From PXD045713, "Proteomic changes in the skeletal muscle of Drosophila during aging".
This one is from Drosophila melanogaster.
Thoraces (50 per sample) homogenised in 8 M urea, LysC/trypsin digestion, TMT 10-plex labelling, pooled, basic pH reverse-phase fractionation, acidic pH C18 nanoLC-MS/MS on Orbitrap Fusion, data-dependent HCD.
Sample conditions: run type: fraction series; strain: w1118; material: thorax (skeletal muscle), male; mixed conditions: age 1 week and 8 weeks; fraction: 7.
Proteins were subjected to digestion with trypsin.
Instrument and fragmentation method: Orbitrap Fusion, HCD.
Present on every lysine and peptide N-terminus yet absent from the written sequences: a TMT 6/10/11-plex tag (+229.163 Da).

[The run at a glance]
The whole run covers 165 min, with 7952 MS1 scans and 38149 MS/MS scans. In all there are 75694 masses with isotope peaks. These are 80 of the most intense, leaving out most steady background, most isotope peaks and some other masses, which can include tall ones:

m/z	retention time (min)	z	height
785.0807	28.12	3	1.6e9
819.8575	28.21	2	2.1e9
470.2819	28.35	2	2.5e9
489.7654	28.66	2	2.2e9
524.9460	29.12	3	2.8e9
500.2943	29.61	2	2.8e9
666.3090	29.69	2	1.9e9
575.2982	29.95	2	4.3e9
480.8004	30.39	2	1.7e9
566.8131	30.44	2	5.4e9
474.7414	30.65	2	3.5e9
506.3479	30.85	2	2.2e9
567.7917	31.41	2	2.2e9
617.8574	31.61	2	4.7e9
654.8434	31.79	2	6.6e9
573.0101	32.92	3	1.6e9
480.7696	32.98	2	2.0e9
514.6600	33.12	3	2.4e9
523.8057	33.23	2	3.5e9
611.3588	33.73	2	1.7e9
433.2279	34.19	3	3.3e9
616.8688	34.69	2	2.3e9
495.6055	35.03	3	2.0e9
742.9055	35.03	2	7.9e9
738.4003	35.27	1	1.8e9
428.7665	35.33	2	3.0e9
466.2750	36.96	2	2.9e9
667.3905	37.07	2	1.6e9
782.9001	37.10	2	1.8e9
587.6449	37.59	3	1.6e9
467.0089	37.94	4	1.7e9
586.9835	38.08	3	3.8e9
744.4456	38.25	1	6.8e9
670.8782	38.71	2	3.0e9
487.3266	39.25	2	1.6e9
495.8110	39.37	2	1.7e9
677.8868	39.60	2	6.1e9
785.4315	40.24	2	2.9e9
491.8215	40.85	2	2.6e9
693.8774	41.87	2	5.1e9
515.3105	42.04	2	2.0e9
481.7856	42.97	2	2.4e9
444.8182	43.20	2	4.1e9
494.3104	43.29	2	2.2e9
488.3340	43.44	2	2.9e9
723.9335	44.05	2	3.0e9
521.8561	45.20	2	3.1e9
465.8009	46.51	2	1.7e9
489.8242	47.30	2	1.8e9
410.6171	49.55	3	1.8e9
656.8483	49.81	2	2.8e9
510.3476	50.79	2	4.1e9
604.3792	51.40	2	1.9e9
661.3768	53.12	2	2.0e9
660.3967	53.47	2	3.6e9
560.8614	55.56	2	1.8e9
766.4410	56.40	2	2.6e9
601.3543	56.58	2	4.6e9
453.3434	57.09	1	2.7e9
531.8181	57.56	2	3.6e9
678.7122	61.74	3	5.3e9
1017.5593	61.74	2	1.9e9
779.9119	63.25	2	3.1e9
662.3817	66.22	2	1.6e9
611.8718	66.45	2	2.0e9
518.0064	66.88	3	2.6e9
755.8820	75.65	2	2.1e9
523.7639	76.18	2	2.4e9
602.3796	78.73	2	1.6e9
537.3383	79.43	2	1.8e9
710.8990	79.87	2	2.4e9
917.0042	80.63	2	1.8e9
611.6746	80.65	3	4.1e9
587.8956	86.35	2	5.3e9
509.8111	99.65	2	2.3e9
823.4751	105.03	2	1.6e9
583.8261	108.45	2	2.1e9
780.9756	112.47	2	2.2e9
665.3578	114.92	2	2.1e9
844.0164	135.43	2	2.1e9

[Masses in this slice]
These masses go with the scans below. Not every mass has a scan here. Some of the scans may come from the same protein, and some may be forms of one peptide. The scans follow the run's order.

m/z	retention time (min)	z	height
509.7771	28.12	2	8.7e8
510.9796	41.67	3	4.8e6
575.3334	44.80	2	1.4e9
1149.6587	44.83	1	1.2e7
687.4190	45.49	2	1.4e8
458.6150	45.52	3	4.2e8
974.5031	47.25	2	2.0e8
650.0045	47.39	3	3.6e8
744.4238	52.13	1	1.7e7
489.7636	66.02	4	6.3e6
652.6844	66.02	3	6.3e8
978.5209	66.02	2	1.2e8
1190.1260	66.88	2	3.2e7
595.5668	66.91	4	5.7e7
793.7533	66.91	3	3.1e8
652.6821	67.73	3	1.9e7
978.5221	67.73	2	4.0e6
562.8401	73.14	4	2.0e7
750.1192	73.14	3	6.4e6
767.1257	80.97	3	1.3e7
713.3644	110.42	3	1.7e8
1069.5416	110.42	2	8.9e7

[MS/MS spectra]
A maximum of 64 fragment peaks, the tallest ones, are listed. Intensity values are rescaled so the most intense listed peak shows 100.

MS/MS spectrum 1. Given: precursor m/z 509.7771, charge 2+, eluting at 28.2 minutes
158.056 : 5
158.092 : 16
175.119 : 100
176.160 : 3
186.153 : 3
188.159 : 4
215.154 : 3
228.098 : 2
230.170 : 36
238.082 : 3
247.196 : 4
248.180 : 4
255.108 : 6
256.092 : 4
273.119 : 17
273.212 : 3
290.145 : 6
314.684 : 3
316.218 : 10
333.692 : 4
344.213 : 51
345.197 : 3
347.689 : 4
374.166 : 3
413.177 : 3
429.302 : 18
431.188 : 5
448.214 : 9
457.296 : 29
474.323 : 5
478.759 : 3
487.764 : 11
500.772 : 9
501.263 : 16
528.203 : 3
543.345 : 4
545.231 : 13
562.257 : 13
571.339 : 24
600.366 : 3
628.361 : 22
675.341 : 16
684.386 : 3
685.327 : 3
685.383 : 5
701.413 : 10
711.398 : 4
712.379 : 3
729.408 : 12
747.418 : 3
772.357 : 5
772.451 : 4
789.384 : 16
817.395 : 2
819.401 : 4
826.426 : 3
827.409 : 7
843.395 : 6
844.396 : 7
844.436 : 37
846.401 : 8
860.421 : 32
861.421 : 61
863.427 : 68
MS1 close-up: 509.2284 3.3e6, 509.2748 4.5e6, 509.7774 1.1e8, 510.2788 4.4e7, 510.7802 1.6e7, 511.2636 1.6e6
Top hit: NINGTDR
Estimated confidence: very high, 99%
Protein: Bent, isoform F (bt, D1YSG0)
Peaks accounted for: 158.092 -> y1-NH3, 175.119 -> y1, 230.170 -> intact tag, 273.119 -> y2-NH3, 290.145 -> y2, 316.218 -> a1, 344.213 -> b1, 374.166 -> y3-NH3, 429.302 -> a2, 431.188 -> y4-NH3, 448.214 -> y4, 457.296 -> b2, 500.772 -> prec-H2O²⁺, 501.263 -> prec-NH3²⁺, 543.345 -> a3, 545.231 -> y5-NH3, 562.257 -> y5, 571.339 -> b3, 600.366 -> a4, 628.361 -> b4, 675.341 -> y6, 701.413 -> a5, 711.398 -> b5-H2O, 712.379 -> b5-NH3, 729.408 -> b5, 826.426 -> b6-H2O, 827.409 -> b6-NH3, 844.436 -> b6

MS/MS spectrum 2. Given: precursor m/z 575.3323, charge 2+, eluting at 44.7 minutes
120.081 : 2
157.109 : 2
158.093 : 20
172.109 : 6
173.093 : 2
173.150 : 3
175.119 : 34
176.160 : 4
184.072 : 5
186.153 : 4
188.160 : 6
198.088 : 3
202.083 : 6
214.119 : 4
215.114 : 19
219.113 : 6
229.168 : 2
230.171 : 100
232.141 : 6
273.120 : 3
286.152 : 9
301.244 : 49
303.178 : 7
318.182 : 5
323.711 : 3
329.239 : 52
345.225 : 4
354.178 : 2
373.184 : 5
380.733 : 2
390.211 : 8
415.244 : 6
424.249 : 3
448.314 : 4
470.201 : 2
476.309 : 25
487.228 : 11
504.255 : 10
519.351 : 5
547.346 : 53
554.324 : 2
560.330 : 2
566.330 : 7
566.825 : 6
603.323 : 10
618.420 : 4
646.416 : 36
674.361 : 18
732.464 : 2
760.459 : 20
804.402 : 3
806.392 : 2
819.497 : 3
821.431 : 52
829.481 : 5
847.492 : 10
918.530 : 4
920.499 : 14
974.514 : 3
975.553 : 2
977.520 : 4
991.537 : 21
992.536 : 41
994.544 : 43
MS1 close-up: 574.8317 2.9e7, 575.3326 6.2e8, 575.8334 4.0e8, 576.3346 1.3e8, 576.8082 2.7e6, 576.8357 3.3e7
Top hit: VFAVNSAGR
Estimated confidence: very high, 99%
Protein: Bent, isoform F (bt, D1YSG0)
Peaks accounted for: 120.081 -> Imm-F, 157.109 -> y1-H2O, 158.093 -> y1-NH3, 175.119 -> y1, 184.072 -> int. NS-H2O, 202.083 -> int. NS, 214.119 -> int. VN, 215.114 -> y2-NH3, 219.113 -> int. FA, 230.171 -> intact tag, 232.141 -> y2, 273.120 -> int. NSA, 286.152 -> y3-NH3, 301.244 -> a1, 303.178 -> y3, 318.182 -> int. FAV, 329.239 -> b1, 373.184 -> y4-NH3, 390.211 -> y4, 448.314 -> a2, 476.309 -> b2, 487.228 -> y5-NH3, 504.255 -> y5, 519.351 -> a3, 547.346 -> b3, 566.330 -> prec-H2O²⁺, 566.825 -> prec-NH3²⁺, 603.323 -> y6, 618.420 -> a4, 646.416 -> b4, 674.361 -> y7, 732.464 -> a5, 760.459 -> b5, 804.402 -> y8-NH3, 819.497 -> a6, 821.431 -> y8, 829.481 -> b6-H2O, 847.492 -> b6, 918.530 -> b7, 975.553 -> b8

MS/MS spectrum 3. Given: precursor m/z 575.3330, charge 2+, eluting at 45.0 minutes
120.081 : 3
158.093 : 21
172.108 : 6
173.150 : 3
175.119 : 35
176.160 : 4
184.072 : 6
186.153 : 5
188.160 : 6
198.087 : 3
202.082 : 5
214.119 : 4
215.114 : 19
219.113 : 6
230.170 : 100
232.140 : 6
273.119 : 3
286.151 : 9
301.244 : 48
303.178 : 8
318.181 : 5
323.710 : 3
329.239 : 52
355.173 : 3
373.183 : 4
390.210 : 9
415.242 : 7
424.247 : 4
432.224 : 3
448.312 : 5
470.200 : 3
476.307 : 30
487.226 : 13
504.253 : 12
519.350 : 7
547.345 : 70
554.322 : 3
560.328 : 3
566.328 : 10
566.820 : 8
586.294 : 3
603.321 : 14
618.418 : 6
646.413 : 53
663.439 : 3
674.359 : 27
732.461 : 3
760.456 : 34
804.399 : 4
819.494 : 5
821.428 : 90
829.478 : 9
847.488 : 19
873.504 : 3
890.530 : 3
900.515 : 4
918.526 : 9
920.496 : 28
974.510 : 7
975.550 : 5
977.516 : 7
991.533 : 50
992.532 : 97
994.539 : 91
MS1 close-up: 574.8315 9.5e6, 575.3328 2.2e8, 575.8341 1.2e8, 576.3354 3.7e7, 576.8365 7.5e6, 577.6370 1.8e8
The same precursor as scan 2 and at about the same time. Shared peaks include that scan's y1, y2, y3, y4, y5, y6, y7 and y8.
Top hit: VFAVNSAGR
Estimated confidence: very high, 99%
Protein: Bent, isoform F (bt, D1YSG0)
Peaks accounted for: 120.081 -> Imm-F, 158.093 -> y1-NH3, 175.119 -> y1, 184.072 -> int. NS-H2O, 202.082 -> int. NS, 214.119 -> int. VN, 215.114 -> y2-NH3, 219.113 -> int. FA, 230.170 -> intact tag, 232.140 -> y2, 273.119 -> int. NSA, 286.151 -> y3-NH3, 301.244 -> a1, 303.178 -> y3, 318.181 -> int. FAV, 329.239 -> b1, 373.183 -> y4-NH3, 390.210 -> y4, 432.224 -> int. FAVN, 448.312 -> a2, 476.307 -> b2, 487.226 -> y5-NH3, 504.253 -> y5, 519.350 -> a3, 547.345 -> b3, 566.328 -> prec-H2O²⁺, 566.820 -> prec-NH3²⁺, 586.294 -> y6-NH3, 603.321 -> y6, 618.418 -> a4, 646.413 -> b4, 674.359 -> y7, 732.461 -> a5, 760.456 -> b5, 804.399 -> y8-NH3, 819.494 -> a6, 821.428 -> y8, 829.478 -> b6-H2O, 847.488 -> b6, 890.530 -> a7, 900.515 -> b7-H2O, 918.526 -> b7, 975.550 -> b8

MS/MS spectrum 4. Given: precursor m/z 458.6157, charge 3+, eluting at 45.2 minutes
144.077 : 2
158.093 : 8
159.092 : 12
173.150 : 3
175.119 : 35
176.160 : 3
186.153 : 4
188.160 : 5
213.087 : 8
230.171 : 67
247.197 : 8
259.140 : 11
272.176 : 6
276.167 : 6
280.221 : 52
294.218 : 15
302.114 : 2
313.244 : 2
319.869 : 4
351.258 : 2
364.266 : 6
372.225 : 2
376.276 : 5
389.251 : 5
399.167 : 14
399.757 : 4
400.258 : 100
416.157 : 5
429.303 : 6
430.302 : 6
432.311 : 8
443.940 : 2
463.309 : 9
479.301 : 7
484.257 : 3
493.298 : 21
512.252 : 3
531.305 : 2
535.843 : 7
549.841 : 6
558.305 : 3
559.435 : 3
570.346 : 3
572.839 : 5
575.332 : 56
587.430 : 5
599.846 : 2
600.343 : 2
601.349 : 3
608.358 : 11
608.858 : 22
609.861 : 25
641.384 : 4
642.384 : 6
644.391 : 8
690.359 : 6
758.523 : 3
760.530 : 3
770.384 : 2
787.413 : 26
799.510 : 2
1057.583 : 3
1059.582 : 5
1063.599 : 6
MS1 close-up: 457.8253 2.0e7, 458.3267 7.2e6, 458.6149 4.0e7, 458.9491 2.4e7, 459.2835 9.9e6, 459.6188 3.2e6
Top hit: KPDWITR
Estimated confidence: very high, 99%
Protein: Bent, isoform F (bt, D1YSG0)
Peaks accounted for: 158.093 -> y1-NH3, 159.092 -> Imm-W, 175.119 -> y1, 213.087 -> int. PD, 230.171 -> intact tag, 259.140 -> y2-NH3, 276.167 -> y2, 294.218 -> b1²⁺, 302.114 -> int. DW, 372.225 -> y3-NH3, 389.251 -> y3, 399.167 -> int. PDW, 400.258 -> b3²⁺, 493.298 -> b4²⁺, 512.252 -> int. PDWI, 549.841 -> b5²⁺, 558.305 -> y4-NH3, 559.435 -> a1, 575.332 -> y4, 587.430 -> b1, 690.359 -> y5, 770.384 -> y6-NH3, 787.413 -> y6, 799.510 -> b3

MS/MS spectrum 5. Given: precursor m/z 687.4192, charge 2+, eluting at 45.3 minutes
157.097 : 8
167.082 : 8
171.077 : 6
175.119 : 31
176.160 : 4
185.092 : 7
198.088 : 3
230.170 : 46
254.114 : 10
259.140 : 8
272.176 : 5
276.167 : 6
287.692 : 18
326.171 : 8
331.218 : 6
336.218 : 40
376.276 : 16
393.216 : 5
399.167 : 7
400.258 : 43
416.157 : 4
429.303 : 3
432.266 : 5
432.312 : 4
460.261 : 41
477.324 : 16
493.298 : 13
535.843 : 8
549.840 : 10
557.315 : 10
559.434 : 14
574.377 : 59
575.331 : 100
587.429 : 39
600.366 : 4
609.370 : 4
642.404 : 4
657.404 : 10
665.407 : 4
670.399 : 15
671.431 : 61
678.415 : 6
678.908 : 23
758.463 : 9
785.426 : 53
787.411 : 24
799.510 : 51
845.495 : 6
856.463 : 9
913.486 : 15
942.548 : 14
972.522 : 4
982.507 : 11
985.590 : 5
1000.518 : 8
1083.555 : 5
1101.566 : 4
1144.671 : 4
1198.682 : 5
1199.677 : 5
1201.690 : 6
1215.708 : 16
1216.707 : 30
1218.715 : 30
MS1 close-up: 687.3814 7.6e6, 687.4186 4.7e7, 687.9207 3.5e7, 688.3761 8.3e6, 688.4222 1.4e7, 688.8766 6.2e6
Same neutral mass as scan 4, in a different charge state and at about the same time. Recurring here: scan 4's b1, b3, b4²⁺, b5²⁺, y1, y2, y4 and y6.
Top hit: KPDWITR
Estimated confidence: high, 90%
Protein: Bent, isoform F (bt, D1YSG0)
Peaks accounted for: 175.119 -> y1, 230.170 -> intact tag, 259.140 -> y2-NH3, 276.167 -> y2, 399.167 -> int. PDW, 493.298 -> b4²⁺, 549.840 -> b5²⁺, 557.315 -> y4-H2O, 559.434 -> a1, 575.331 -> y4, 587.429 -> b1, 600.366 -> b6²⁺, 678.415 -> prec-H2O²⁺, 678.908 -> prec-NH3²⁺, 787.411 -> y6, 799.510 -> b3, 985.590 -> b4

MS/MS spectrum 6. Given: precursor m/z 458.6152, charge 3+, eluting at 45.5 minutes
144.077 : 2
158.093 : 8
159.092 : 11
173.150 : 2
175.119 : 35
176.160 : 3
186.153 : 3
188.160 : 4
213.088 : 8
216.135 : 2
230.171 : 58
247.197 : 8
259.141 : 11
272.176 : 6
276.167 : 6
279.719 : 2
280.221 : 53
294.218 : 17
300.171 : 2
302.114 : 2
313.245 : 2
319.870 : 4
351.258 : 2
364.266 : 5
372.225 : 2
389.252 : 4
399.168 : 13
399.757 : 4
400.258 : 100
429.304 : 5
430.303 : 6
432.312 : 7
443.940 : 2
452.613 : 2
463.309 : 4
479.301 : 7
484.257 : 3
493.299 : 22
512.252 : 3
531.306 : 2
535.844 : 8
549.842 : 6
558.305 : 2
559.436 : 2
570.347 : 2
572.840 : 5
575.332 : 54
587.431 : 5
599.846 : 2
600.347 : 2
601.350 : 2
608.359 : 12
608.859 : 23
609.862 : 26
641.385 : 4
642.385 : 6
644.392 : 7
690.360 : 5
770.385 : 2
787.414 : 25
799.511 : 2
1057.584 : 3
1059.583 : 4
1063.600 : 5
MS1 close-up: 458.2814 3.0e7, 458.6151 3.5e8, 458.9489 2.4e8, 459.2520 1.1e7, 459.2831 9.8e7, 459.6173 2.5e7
The same neutral mass as scan 5, at another charge and at about the same time. Recurring here: scan 5's b1, b3, b4²⁺, b5²⁺, y1, y2, y4 and y6.
Top hit: KPDWITR
Estimated confidence: very high, 99%
Protein: Bent, isoform F (bt, D1YSG0)
Peaks accounted for: 158.093 -> y1-NH3, 159.092 -> Imm-W, 175.119 -> y1, 213.088 -> int. PD, 230.171 -> intact tag, 259.141 -> y2-NH3, 272.176 -> int. WI-CO, 276.167 -> y2, 294.218 -> b1²⁺, 300.171 -> int. WI, 302.114 -> int. DW, 372.225 -> y3-NH3, 389.252 -> y3, 399.168 -> int. PDW, 400.258 -> b3²⁺, 452.613 -> prec-H2O³⁺, 493.299 -> b4²⁺, 512.252 -> int. PDWI, 549.842 -> b5²⁺, 558.305 -> y4-NH3, 559.436 -> a1, 575.332 -> y4, 587.431 -> b1, 690.360 -> y5, 770.385 -> y6-NH3, 787.414 -> y6, 799.511 -> b3

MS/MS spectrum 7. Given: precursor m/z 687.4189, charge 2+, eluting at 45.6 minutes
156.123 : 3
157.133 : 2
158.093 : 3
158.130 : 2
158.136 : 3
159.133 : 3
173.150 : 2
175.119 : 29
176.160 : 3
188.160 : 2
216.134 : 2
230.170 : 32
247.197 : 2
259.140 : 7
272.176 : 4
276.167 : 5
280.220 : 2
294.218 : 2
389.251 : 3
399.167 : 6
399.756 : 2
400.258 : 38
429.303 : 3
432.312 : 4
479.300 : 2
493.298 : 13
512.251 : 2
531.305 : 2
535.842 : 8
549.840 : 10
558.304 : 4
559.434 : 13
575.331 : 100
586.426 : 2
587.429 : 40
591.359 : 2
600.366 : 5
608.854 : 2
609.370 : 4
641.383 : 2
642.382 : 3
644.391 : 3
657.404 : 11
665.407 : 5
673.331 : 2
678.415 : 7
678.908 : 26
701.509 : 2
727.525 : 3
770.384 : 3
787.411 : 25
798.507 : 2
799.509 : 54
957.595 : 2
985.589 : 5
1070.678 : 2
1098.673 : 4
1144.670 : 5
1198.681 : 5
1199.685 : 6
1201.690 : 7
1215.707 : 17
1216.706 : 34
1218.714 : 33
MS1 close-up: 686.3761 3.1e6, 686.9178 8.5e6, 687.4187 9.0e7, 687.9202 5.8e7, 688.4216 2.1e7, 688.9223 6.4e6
The same neutral mass as scan 6, in a different charge state and at about the same time. Shared peaks include that scan's b3, b4²⁺, b5²⁺, y1, y2, y3, y4 and y6.
Top hit: KPDWITR
Estimated confidence: very high, 98%
Protein: Bent, isoform F (bt, D1YSG0)
Peaks accounted for: 158.093 -> y1-NH3, 175.119 -> y1, 230.170 -> intact tag, 259.140 -> y2-NH3, 276.167 -> y2, 389.251 -> y3, 399.167 -> int. PDW, 493.298 -> b4²⁺, 512.251 -> int. PDWI, 549.840 -> b5²⁺, 558.304 -> y4-NH3, 559.434 -> a1, 575.331 -> y4, 587.429 -> b1, 591.359 -> b6-H2O²⁺, 600.366 -> b6²⁺, 673.331 -> y5-NH3, 678.415 -> prec-H2O²⁺, 678.908 -> prec-NH3²⁺, 770.384 -> y6-NH3, 787.411 -> y6, 799.509 -> b3, 957.595 -> a4, 985.589 -> b4, 1070.678 -> a5, 1098.673 -> b5

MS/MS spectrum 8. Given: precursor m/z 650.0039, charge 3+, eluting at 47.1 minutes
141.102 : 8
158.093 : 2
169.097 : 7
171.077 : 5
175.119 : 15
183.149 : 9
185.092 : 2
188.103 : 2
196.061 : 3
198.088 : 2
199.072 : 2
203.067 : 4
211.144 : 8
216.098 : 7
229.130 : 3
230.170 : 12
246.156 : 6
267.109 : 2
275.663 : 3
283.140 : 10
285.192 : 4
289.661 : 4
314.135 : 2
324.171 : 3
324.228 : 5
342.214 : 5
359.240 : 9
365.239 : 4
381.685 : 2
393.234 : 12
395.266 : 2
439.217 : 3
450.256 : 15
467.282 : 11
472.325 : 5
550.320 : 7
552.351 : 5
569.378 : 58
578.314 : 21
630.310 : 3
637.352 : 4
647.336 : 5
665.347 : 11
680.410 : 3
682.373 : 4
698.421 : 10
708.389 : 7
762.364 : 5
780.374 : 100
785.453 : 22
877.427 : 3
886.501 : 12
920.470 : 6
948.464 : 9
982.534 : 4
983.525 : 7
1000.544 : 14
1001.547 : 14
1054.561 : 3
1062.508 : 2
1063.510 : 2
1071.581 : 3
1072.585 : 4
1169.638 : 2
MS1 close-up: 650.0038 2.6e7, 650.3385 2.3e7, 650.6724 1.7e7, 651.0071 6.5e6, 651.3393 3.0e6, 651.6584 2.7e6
Top hit: YGQSDPANTSEPILAR
Estimated confidence: very high, 99%
Protein: Bent, isoform F (bt, D1YSG0)
Peaks accounted for: 141.102 -> int. PA-CO, 158.093 -> y1-NH3, 169.097 -> int. PA, 175.119 -> y1, 183.149 -> int. PI-CO, 188.103 -> int. QS-CO, 198.088 -> int. QS-H2O, 203.067 -> int. SD, 211.144 -> int. PI, 216.098 -> int. QS, 229.130 -> y2-NH3, 230.170 -> intact tag, 246.156 -> y2, 283.140 -> int. PAN, 285.192 -> y5²⁺, 314.135 -> int. SEP, 324.228 -> int. PIL, 342.214 -> y3-NH3, 359.240 -> y3, 365.239 -> a1, 393.234 -> b1, 395.266 -> int. PILA, 450.256 -> b2, 472.325 -> y4, 550.320 -> a3, 552.351 -> y5-NH3, 569.378 -> y5, 578.314 -> b3, 637.352 -> a4, 647.336 -> b4-H2O, 665.347 -> b4, 680.410 -> y6-H2O, 698.421 -> y6, 762.364 -> b5-H2O, 780.374 -> b5, 785.453 -> y7, 877.427 -> b6, 886.501 -> y8, 920.470 -> a7, 948.464 -> b7, 982.534 -> y9-H2O, 983.525 -> y9-NH3, 1000.544 -> y9, 1001.547 -> y9+i, 1054.561 -> y10-NH3, 1062.508 -> b8, 1063.510 -> b8+i, 1071.581 -> y10, 1072.585 -> y10+i

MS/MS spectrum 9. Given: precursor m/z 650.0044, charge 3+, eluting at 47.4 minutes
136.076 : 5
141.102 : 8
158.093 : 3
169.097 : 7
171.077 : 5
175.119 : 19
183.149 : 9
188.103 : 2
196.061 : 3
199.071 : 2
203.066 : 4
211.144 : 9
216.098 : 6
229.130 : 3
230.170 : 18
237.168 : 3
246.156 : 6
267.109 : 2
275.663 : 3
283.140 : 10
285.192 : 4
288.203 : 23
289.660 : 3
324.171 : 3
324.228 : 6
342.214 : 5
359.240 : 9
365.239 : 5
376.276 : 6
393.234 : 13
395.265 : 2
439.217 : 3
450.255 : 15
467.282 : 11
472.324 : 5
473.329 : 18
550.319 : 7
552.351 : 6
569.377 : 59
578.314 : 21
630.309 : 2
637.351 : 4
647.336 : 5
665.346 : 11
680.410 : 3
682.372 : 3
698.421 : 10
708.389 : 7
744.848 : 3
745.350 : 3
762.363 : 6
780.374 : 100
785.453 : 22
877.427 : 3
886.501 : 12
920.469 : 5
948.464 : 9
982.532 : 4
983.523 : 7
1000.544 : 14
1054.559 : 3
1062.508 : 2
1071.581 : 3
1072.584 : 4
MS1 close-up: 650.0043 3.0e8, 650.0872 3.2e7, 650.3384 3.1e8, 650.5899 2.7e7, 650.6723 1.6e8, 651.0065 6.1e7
Same precursor as scan 8 and at about the same time. The peaks in common include scan 8's y4, y5, y5²⁺, y6, y7, y8, y9 and y10.
Top hit: YGQSDPANTSEPILAR
Estimated confidence: very high, 99%
Protein: Bent, isoform F (bt, D1YSG0)
Peaks accounted for: 136.076 -> Imm-Y, 141.102 -> int. PA-CO, 158.093 -> y1-NH3, 169.097 -> int. PA, 175.119 -> y1, 183.149 -> int. PI-CO, 188.103 -> int. QS-CO, 203.066 -> int. SD, 211.144 -> int. PI, 216.098 -> int. QS, 229.130 -> y2-NH3, 230.170 -> intact tag, 246.156 -> y2, 283.140 -> int. PAN, 285.192 -> y5²⁺, 324.228 -> int. PIL, 342.214 -> y3-NH3, 359.240 -> y3, 365.239 -> a1, 393.234 -> b1, 395.265 -> int. PILA, 450.255 -> b2, 472.324 -> y4, 550.319 -> a3, 552.351 -> y5-NH3, 569.377 -> y5, 578.314 -> b3, 637.351 -> a4, 647.336 -> b4-H2O, 665.346 -> b4, 680.410 -> y6-H2O, 698.421 -> y6, 762.363 -> b5-H2O, 780.374 -> b5, 785.453 -> y7, 877.427 -> b6, 886.501 -> y8, 920.469 -> a7, 948.464 -> b7, 982.532 -> y9-H2O, 983.523 -> y9-NH3, 1000.544 -> y9, 1054.559 -> y10-NH3, 1062.508 -> b8, 1071.581 -> y10, 1072.584 -> y10+i

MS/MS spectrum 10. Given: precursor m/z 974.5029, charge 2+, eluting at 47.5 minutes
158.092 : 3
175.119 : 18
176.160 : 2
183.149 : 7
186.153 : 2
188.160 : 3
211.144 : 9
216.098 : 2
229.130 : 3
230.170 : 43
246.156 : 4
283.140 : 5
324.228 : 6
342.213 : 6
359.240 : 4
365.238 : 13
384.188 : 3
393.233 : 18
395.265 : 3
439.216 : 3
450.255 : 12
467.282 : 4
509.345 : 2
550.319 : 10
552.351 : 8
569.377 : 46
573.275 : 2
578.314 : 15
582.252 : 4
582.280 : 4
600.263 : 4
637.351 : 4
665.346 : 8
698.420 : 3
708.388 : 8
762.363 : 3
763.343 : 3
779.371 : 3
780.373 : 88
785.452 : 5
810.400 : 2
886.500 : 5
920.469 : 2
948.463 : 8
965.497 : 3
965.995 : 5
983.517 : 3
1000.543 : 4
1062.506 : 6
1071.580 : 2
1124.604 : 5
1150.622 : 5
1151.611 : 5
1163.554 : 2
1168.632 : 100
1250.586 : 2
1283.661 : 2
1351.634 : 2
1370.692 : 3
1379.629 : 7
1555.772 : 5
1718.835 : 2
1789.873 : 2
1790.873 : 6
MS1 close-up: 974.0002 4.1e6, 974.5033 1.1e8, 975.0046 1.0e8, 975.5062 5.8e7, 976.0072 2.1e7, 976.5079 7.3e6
The same neutral mass as scan 9, in a different charge state and at about the same time. Shared peaks include that scan's y2, y3, y5, y6, y7, y8, y9 and y10.
Top hit: YGQSDPANTSEPILAR
Estimated confidence: very high, 99%
Protein: Bent, isoform F (bt, D1YSG0)
Peaks accounted for: 158.092 -> y1-NH3, 175.119 -> y1, 183.149 -> int. PI-CO, 211.144 -> int. PI, 216.098 -> int. QS, 229.130 -> y2-NH3, 230.170 -> intact tag, 246.156 -> y2, 283.140 -> int. PAN, 324.228 -> int. PIL, 342.213 -> y3-NH3, 359.240 -> y3, 365.238 -> a1, 384.188 -> int. PANT, 393.233 -> b1, 395.265 -> int. PILA, 450.255 -> b2, 550.319 -> a3, 552.351 -> y5-NH3, 569.377 -> y5, 578.314 -> b3, 600.263 -> int. PANTSE, 637.351 -> a4, 665.346 -> b4, 698.420 -> y6, 762.363 -> b5-H2O, 763.343 -> b5-NH3, 780.373 -> b5, 785.452 -> y7, 886.500 -> y8, 920.469 -> a7, 948.463 -> b7, 965.497 -> prec-H2O²⁺, 965.995 -> prec-NH3²⁺, 983.517 -> y9-NH3, 1000.543 -> y9, 1062.506 -> b8, 1071.580 -> y10, 1150.622 -> y11-H2O, 1151.611 -> y11-NH3, 1163.554 -> b9, 1168.632 -> y11, 1250.586 -> b10, 1283.661 -> y12, 1351.634 -> a11, 1370.692 -> y13, 1379.629 -> b11, 1555.772 -> y15

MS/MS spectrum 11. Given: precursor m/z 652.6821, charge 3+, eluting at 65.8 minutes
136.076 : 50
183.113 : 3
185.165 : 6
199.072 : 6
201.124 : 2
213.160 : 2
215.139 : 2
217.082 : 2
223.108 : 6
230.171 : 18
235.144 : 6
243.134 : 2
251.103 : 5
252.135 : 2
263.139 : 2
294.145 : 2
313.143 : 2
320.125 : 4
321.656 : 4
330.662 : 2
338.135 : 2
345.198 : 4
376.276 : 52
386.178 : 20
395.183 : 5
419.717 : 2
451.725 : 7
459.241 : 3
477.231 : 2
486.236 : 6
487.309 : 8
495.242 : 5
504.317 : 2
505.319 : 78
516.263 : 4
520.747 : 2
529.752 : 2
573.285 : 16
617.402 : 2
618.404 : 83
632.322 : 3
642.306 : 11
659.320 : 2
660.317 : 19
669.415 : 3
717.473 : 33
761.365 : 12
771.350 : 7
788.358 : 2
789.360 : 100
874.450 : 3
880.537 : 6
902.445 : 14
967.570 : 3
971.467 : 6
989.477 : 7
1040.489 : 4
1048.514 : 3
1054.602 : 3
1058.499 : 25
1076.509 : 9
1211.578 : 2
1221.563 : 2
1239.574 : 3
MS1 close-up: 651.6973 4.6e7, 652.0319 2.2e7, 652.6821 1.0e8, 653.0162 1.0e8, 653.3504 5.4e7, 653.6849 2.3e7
Top hit: DNGGSEISSYVIEK
Estimated confidence: very high, 99%
Protein: Bent, isoform F (bt, D1YSG0)
Peaks accounted for: 136.076 -> Imm-Y, 183.113 -> int. IS-H2O, 185.165 -> int. VI-CO, 199.072 -> int. SE-H2O, 201.124 -> int. IS, 213.160 -> int. VI, 215.139 -> int. EI-CO, 217.082 -> int. SE, 223.108 -> int. SY-CO, 230.171 -> intact tag, 235.144 -> int. YV-CO, 243.134 -> int. EI, 251.103 -> int. SY, 263.139 -> int. YV, 320.125 -> int. SSY-H2O, 338.135 -> int. SSY, 345.198 -> b1, 376.276 -> y1, 459.241 -> b2, 487.309 -> y2-H2O, 505.319 -> y2, 516.263 -> b3, 573.285 -> b4, 618.404 -> y3, 632.322 -> a5, 642.306 -> b5-H2O, 660.317 -> b5, 717.473 -> y4, 761.365 -> a6, 771.350 -> b6-H2O, 789.360 -> b6, 874.450 -> a7, 880.537 -> y5, 902.445 -> b7, 967.570 -> y6, 971.467 -> b8-H2O, 989.477 -> b8, 1048.514 -> a9, 1054.602 -> y7, 1058.499 -> b9-H2O, 1076.509 -> b9, 1211.578 -> a10, 1221.563 -> b10-H2O, 1239.574 -> b10

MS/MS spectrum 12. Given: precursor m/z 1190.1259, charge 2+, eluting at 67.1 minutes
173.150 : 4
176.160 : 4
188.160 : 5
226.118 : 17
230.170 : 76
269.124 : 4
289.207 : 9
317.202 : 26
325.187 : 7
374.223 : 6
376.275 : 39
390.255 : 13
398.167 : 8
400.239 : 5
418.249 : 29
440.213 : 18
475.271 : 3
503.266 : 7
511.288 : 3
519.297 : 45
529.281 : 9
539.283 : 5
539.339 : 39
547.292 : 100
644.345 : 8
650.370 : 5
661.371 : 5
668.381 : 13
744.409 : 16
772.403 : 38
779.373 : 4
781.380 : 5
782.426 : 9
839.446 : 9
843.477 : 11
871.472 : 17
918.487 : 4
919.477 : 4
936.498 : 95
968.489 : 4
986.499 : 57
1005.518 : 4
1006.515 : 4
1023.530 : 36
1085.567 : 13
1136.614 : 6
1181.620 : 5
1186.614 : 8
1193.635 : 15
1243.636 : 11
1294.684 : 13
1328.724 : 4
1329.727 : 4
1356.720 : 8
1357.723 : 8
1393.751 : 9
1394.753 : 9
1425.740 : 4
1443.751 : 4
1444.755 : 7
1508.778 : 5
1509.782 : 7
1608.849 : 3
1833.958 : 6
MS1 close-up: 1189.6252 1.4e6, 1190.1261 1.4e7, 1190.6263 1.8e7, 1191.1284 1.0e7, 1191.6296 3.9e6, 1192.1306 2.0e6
Top hit: STEPQVDVTGLSPGNEYK
Estimated confidence: very high, 99%
Protein: Bent, isoform F (bt, D1YSG0)
Peaks accounted for: 226.118 -> int. PQ, 230.170 -> intact tag, 269.124 -> int. PGN, 289.207 -> a1, 317.202 -> b1, 325.187 -> int. PQV, 376.275 -> y1, 390.255 -> a2, 398.167 -> int. PGNE, 400.239 -> b2-H2O, 418.249 -> b2, 440.213 -> int. PQVD, 519.297 -> a3, 529.281 -> b3-H2O, 539.283 -> int. PQVDV, 539.339 -> y2, 547.292 -> b3, 644.345 -> b4, 650.370 -> y3-H2O, 668.381 -> y3, 744.409 -> a5, 772.403 -> b5, 782.426 -> y4, 839.446 -> y5, 843.477 -> a6, 871.472 -> b6, 918.487 -> y6-H2O, 919.477 -> y6-NH3, 936.498 -> y6, 968.489 -> b7-H2O, 986.499 -> b7, 1005.518 -> y7-H2O, 1006.515 -> y7-H2O+i, 1023.530 -> y7, 1085.567 -> b8, 1136.614 -> y8, 1181.620 -> prec-NH3²⁺, 1186.614 -> b9, 1193.635 -> y9, 1243.636 -> b10, 1294.684 -> y10, 1328.724 -> a11, 1329.727 -> a11+i, 1356.720 -> b11, 1357.723 -> b11+i, 1393.751 -> y11, 1394.753 -> y11+i, 1425.740 -> b12-H2O, 1443.751 -> b12, 1444.755 -> b12+i, 1508.778 -> y12, 1509.782 -> y12+i

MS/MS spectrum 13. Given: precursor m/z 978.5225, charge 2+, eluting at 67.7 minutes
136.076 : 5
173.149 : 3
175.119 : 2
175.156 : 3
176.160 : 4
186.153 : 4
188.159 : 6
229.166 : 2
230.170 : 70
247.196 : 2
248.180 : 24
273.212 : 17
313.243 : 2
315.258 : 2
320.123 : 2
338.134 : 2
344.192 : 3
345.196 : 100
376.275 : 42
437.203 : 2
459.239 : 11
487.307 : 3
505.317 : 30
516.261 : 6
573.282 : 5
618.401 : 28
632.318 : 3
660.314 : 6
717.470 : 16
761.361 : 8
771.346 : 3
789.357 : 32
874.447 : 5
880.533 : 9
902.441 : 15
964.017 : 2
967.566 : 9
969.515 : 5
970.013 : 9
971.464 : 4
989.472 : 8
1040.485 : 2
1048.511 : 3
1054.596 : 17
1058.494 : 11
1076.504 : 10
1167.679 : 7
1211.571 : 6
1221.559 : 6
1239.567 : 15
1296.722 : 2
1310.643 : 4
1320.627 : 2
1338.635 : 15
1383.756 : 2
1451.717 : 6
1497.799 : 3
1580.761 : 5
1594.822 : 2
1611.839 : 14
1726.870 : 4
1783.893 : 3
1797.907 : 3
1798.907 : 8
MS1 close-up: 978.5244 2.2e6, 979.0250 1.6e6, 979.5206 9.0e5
The same neutral mass as scan 11, in a different charge state, but 2 min later. The peaks in common include that scan's b10, y1, y2, y3, y4, y5, y6 and y7.
Top hit: DNGGSEISSYVIEK
Estimated confidence: very high, 99%
Protein: Bent, isoform F (bt, D1YSG0)
Peaks accounted for: 136.076 -> Imm-Y, 230.170 -> intact tag, 320.123 -> int. SSY-H2O, 338.134 -> int. SSY, 345.196 -> b1, 376.275 -> y1, 437.203 -> int. SSYV, 459.239 -> b2, 487.307 -> y2-H2O, 505.317 -> y2, 516.261 -> b3, 573.282 -> b4, 618.401 -> y3, 632.318 -> a5, 660.314 -> b5, 717.470 -> y4, 761.361 -> a6, 771.346 -> b6-H2O, 789.357 -> b6, 874.447 -> a7, 880.533 -> y5, 902.441 -> b7, 967.566 -> y6, 969.515 -> prec-H2O²⁺, 970.013 -> prec-NH3²⁺, 971.464 -> b8-H2O, 989.472 -> b8, 1048.511 -> a9, 1054.596 -> y7, 1058.494 -> b9-H2O, 1076.504 -> b9, 1167.679 -> y8, 1211.571 -> a10, 1221.559 -> b10-H2O, 1239.567 -> b10, 1296.722 -> y9, 1310.643 -> a11, 1320.627 -> b11-H2O, 1338.635 -> b11, 1383.756 -> y10, 1451.717 -> b12, 1497.799 -> y12, 1580.761 -> b13, 1594.822 -> y13-NH3, 1611.839 -> y13

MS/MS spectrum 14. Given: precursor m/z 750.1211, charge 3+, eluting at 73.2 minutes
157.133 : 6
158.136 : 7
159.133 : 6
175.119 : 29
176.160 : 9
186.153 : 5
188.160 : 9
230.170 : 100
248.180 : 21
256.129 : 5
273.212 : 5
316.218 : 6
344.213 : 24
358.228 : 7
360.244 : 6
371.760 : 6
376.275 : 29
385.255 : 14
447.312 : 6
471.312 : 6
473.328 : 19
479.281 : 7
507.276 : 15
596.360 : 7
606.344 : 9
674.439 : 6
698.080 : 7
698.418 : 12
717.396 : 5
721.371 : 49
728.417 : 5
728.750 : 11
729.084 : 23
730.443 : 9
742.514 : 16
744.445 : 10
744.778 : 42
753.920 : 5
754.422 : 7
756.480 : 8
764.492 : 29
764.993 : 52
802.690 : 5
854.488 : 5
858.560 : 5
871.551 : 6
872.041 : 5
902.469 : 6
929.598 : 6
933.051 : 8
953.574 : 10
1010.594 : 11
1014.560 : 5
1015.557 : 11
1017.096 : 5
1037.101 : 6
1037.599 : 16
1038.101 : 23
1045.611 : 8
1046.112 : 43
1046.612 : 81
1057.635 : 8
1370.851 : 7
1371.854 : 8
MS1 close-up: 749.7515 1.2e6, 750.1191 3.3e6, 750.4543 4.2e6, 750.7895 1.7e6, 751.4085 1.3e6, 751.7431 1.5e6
Top hit: NYVDLKWEKPLR
Estimated confidence: very high, 99%
Protein: Bent, isoform F (bt, D1YSG0)
Peaks accounted for: 175.119 -> y1, 230.170 -> intact tag, 316.218 -> a1, 344.213 -> b1, 371.760 -> y4²⁺, 385.255 -> y3, 479.281 -> a2, 507.276 -> b2, 596.360 -> b6²⁺, 606.344 -> b3, 721.371 -> b4, 742.514 -> y4, 744.445 -> prec-NH3³⁺, 753.920 -> b8²⁺, 754.422 -> b8²⁺+i, 764.492 -> y8²⁺, 764.993 -> y8²⁺+i, 871.551 -> y5, 1057.635 -> y6

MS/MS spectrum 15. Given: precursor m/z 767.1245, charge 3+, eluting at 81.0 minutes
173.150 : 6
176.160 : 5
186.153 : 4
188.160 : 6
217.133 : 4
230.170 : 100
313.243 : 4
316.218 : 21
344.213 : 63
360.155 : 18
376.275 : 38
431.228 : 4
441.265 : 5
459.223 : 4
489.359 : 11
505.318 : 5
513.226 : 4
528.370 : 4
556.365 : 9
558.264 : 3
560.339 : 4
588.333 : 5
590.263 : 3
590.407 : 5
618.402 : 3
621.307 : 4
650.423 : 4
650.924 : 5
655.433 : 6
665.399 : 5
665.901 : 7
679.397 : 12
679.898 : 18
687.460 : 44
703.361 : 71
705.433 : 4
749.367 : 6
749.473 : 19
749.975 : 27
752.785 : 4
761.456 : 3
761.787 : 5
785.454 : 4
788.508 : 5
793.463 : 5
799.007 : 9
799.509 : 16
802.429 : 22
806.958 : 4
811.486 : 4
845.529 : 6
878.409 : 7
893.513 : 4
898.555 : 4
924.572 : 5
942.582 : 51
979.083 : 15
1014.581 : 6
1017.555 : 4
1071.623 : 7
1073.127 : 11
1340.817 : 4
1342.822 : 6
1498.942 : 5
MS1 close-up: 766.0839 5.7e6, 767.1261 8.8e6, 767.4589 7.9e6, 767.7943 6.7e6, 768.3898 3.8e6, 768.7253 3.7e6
Top hit: NPFDVPTKPGTPTIK
Estimated confidence: very high, 99%
Protein: Bent, isoform F (bt, D1YSG0)
Peaks accounted for: 230.170 -> intact tag, 316.218 -> a1, 344.213 -> b1, 360.155 -> int. PFD, 376.275 -> y1, 441.265 -> b2, 459.223 -> int. PFDV, 489.359 -> y2, 556.365 -> int. PTK, 560.339 -> a3, 588.333 -> b3, 590.407 -> y3, 650.423 -> y8²⁺, 650.924 -> y8²⁺+i, 655.433 -> int. VPTK, 679.397 -> b8²⁺, 679.898 -> b8²⁺+i, 687.460 -> y4, 703.361 -> b4, 749.473 -> y10²⁺, 749.975 -> y10²⁺+i, 761.456 -> prec-NH3³⁺, 761.787 -> prec-NH3³⁺+i, 788.508 -> y5, 799.007 -> y11²⁺, 799.509 -> y11²⁺+i, 802.429 -> b5, 806.958 -> b11²⁺, 811.486 -> int. PTKPGT, 845.529 -> y6, 924.572 -> y7-H2O, 942.582 -> y7

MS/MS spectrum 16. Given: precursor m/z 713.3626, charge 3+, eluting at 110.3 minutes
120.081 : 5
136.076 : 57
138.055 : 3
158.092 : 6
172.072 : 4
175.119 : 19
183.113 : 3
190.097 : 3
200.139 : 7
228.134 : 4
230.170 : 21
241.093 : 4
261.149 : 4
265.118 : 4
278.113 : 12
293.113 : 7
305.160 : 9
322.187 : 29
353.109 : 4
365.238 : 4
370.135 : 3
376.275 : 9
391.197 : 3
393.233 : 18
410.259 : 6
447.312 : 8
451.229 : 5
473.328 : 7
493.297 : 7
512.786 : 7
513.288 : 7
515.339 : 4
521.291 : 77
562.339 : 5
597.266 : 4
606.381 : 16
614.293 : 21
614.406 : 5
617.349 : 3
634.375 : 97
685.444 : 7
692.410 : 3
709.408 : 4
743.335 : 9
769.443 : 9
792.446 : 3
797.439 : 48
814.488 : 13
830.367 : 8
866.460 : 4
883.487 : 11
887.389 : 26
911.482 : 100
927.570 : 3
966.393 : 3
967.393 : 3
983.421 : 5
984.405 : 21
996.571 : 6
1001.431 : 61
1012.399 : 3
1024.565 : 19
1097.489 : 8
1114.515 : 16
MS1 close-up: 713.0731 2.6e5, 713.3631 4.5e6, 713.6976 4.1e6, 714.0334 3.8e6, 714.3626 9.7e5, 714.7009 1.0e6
Top hit: YQLYNLINGSEYEFR
Estimated confidence: very high, 99%
Protein: Bent, isoform F (bt, D1YSG0)
Peaks accounted for: 120.081 -> Imm-F, 136.076 -> Imm-Y, 158.092 -> y1-NH3, 172.072 -> int. NG, 175.119 -> y1, 200.139 -> int. NL-CO, 228.134 -> int. NL, 230.170 -> intact tag, 265.118 -> int. EY-CO, 278.113 -> int. YN, 293.113 -> int. EY, 305.160 -> y2-NH3, 322.187 -> y2, 365.238 -> a1, 391.197 -> int. LYN, 393.233 -> b1, 451.229 -> y3, 493.297 -> a2, 521.291 -> b2, 597.266 -> y4-NH3, 606.381 -> a3, 614.293 -> y4, 617.349 -> b3-NH3, 634.375 -> b3, 743.335 -> y5, 769.443 -> a4, 797.439 -> b4, 830.367 -> y6, 883.487 -> a5, 887.389 -> y7, 911.482 -> b5, 983.421 -> y8-H2O, 984.405 -> y8-NH3, 996.571 -> a6, 1001.431 -> y8, 1024.565 -> b6, 1097.489 -> y9-NH3, 1114.515 -> y9

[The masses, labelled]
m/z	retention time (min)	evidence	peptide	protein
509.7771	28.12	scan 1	NINGTDR	Bent, isoform F (D1YSG0)
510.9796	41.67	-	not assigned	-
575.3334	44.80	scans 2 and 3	VFAVNSAGR	Bent, isoform F (D1YSG0)
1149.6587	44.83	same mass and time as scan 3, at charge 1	VFAVNSAGR	Bent, isoform F (D1YSG0)
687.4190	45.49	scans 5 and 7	KPDWITR	Bent, isoform F (D1YSG0)
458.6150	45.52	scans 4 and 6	KPDWITR	Bent, isoform F (D1YSG0)
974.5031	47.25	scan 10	YGQSDPANTSEPILAR	Bent, isoform F (D1YSG0)
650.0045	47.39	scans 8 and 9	YGQSDPANTSEPILAR	Bent, isoform F (D1YSG0)
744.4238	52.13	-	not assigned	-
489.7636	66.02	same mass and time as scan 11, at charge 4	DNGGSEISSYVIEK	Bent, isoform F (D1YSG0)
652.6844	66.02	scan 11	DNGGSEISSYVIEK	Bent, isoform F (D1YSG0)
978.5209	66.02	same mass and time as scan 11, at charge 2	DNGGSEISSYVIEK	Bent, isoform F (D1YSG0)
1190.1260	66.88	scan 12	STEPQVDVTGLSPGNEYK	Bent, isoform F (D1YSG0)
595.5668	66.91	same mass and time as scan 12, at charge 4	STEPQVDVTGLSPGNEYK	Bent, isoform F (D1YSG0)
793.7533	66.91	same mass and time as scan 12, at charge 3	STEPQVDVTGLSPGNEYK	Bent, isoform F (D1YSG0)
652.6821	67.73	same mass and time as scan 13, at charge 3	DNGGSEISSYVIEK	Bent, isoform F (D1YSG0)
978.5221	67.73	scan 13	DNGGSEISSYVIEK	Bent, isoform F (D1YSG0)
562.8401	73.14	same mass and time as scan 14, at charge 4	NYVDLKWEKPLR	Bent, isoform F (D1YSG0)
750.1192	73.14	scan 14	NYVDLKWEKPLR	Bent, isoform F (D1YSG0)
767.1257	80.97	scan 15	NPFDVPTKPGTPTIK	Bent, isoform F (D1YSG0)
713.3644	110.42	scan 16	YQLYNLINGSEYEFR	Bent, isoform F (D1YSG0)
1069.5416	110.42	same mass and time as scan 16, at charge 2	YQLYNLINGSEYEFR	Bent, isoform F (D1YSG0)

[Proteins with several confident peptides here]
- Scans 1, 2, 3, 4, 5, 6, 7, 8, 9, 10, 11, 12, 13, 14, 15 and 16: 9 peptides of Bent, isoform F (bt, D1YSG0). These scans cover residues 4832-4849, 5170-5184, 5353-5359, 5984-5997, 6733-6748, 7109-7123, 7165-7176, 7225-7233 and 7253-7259 of its 8933 residues.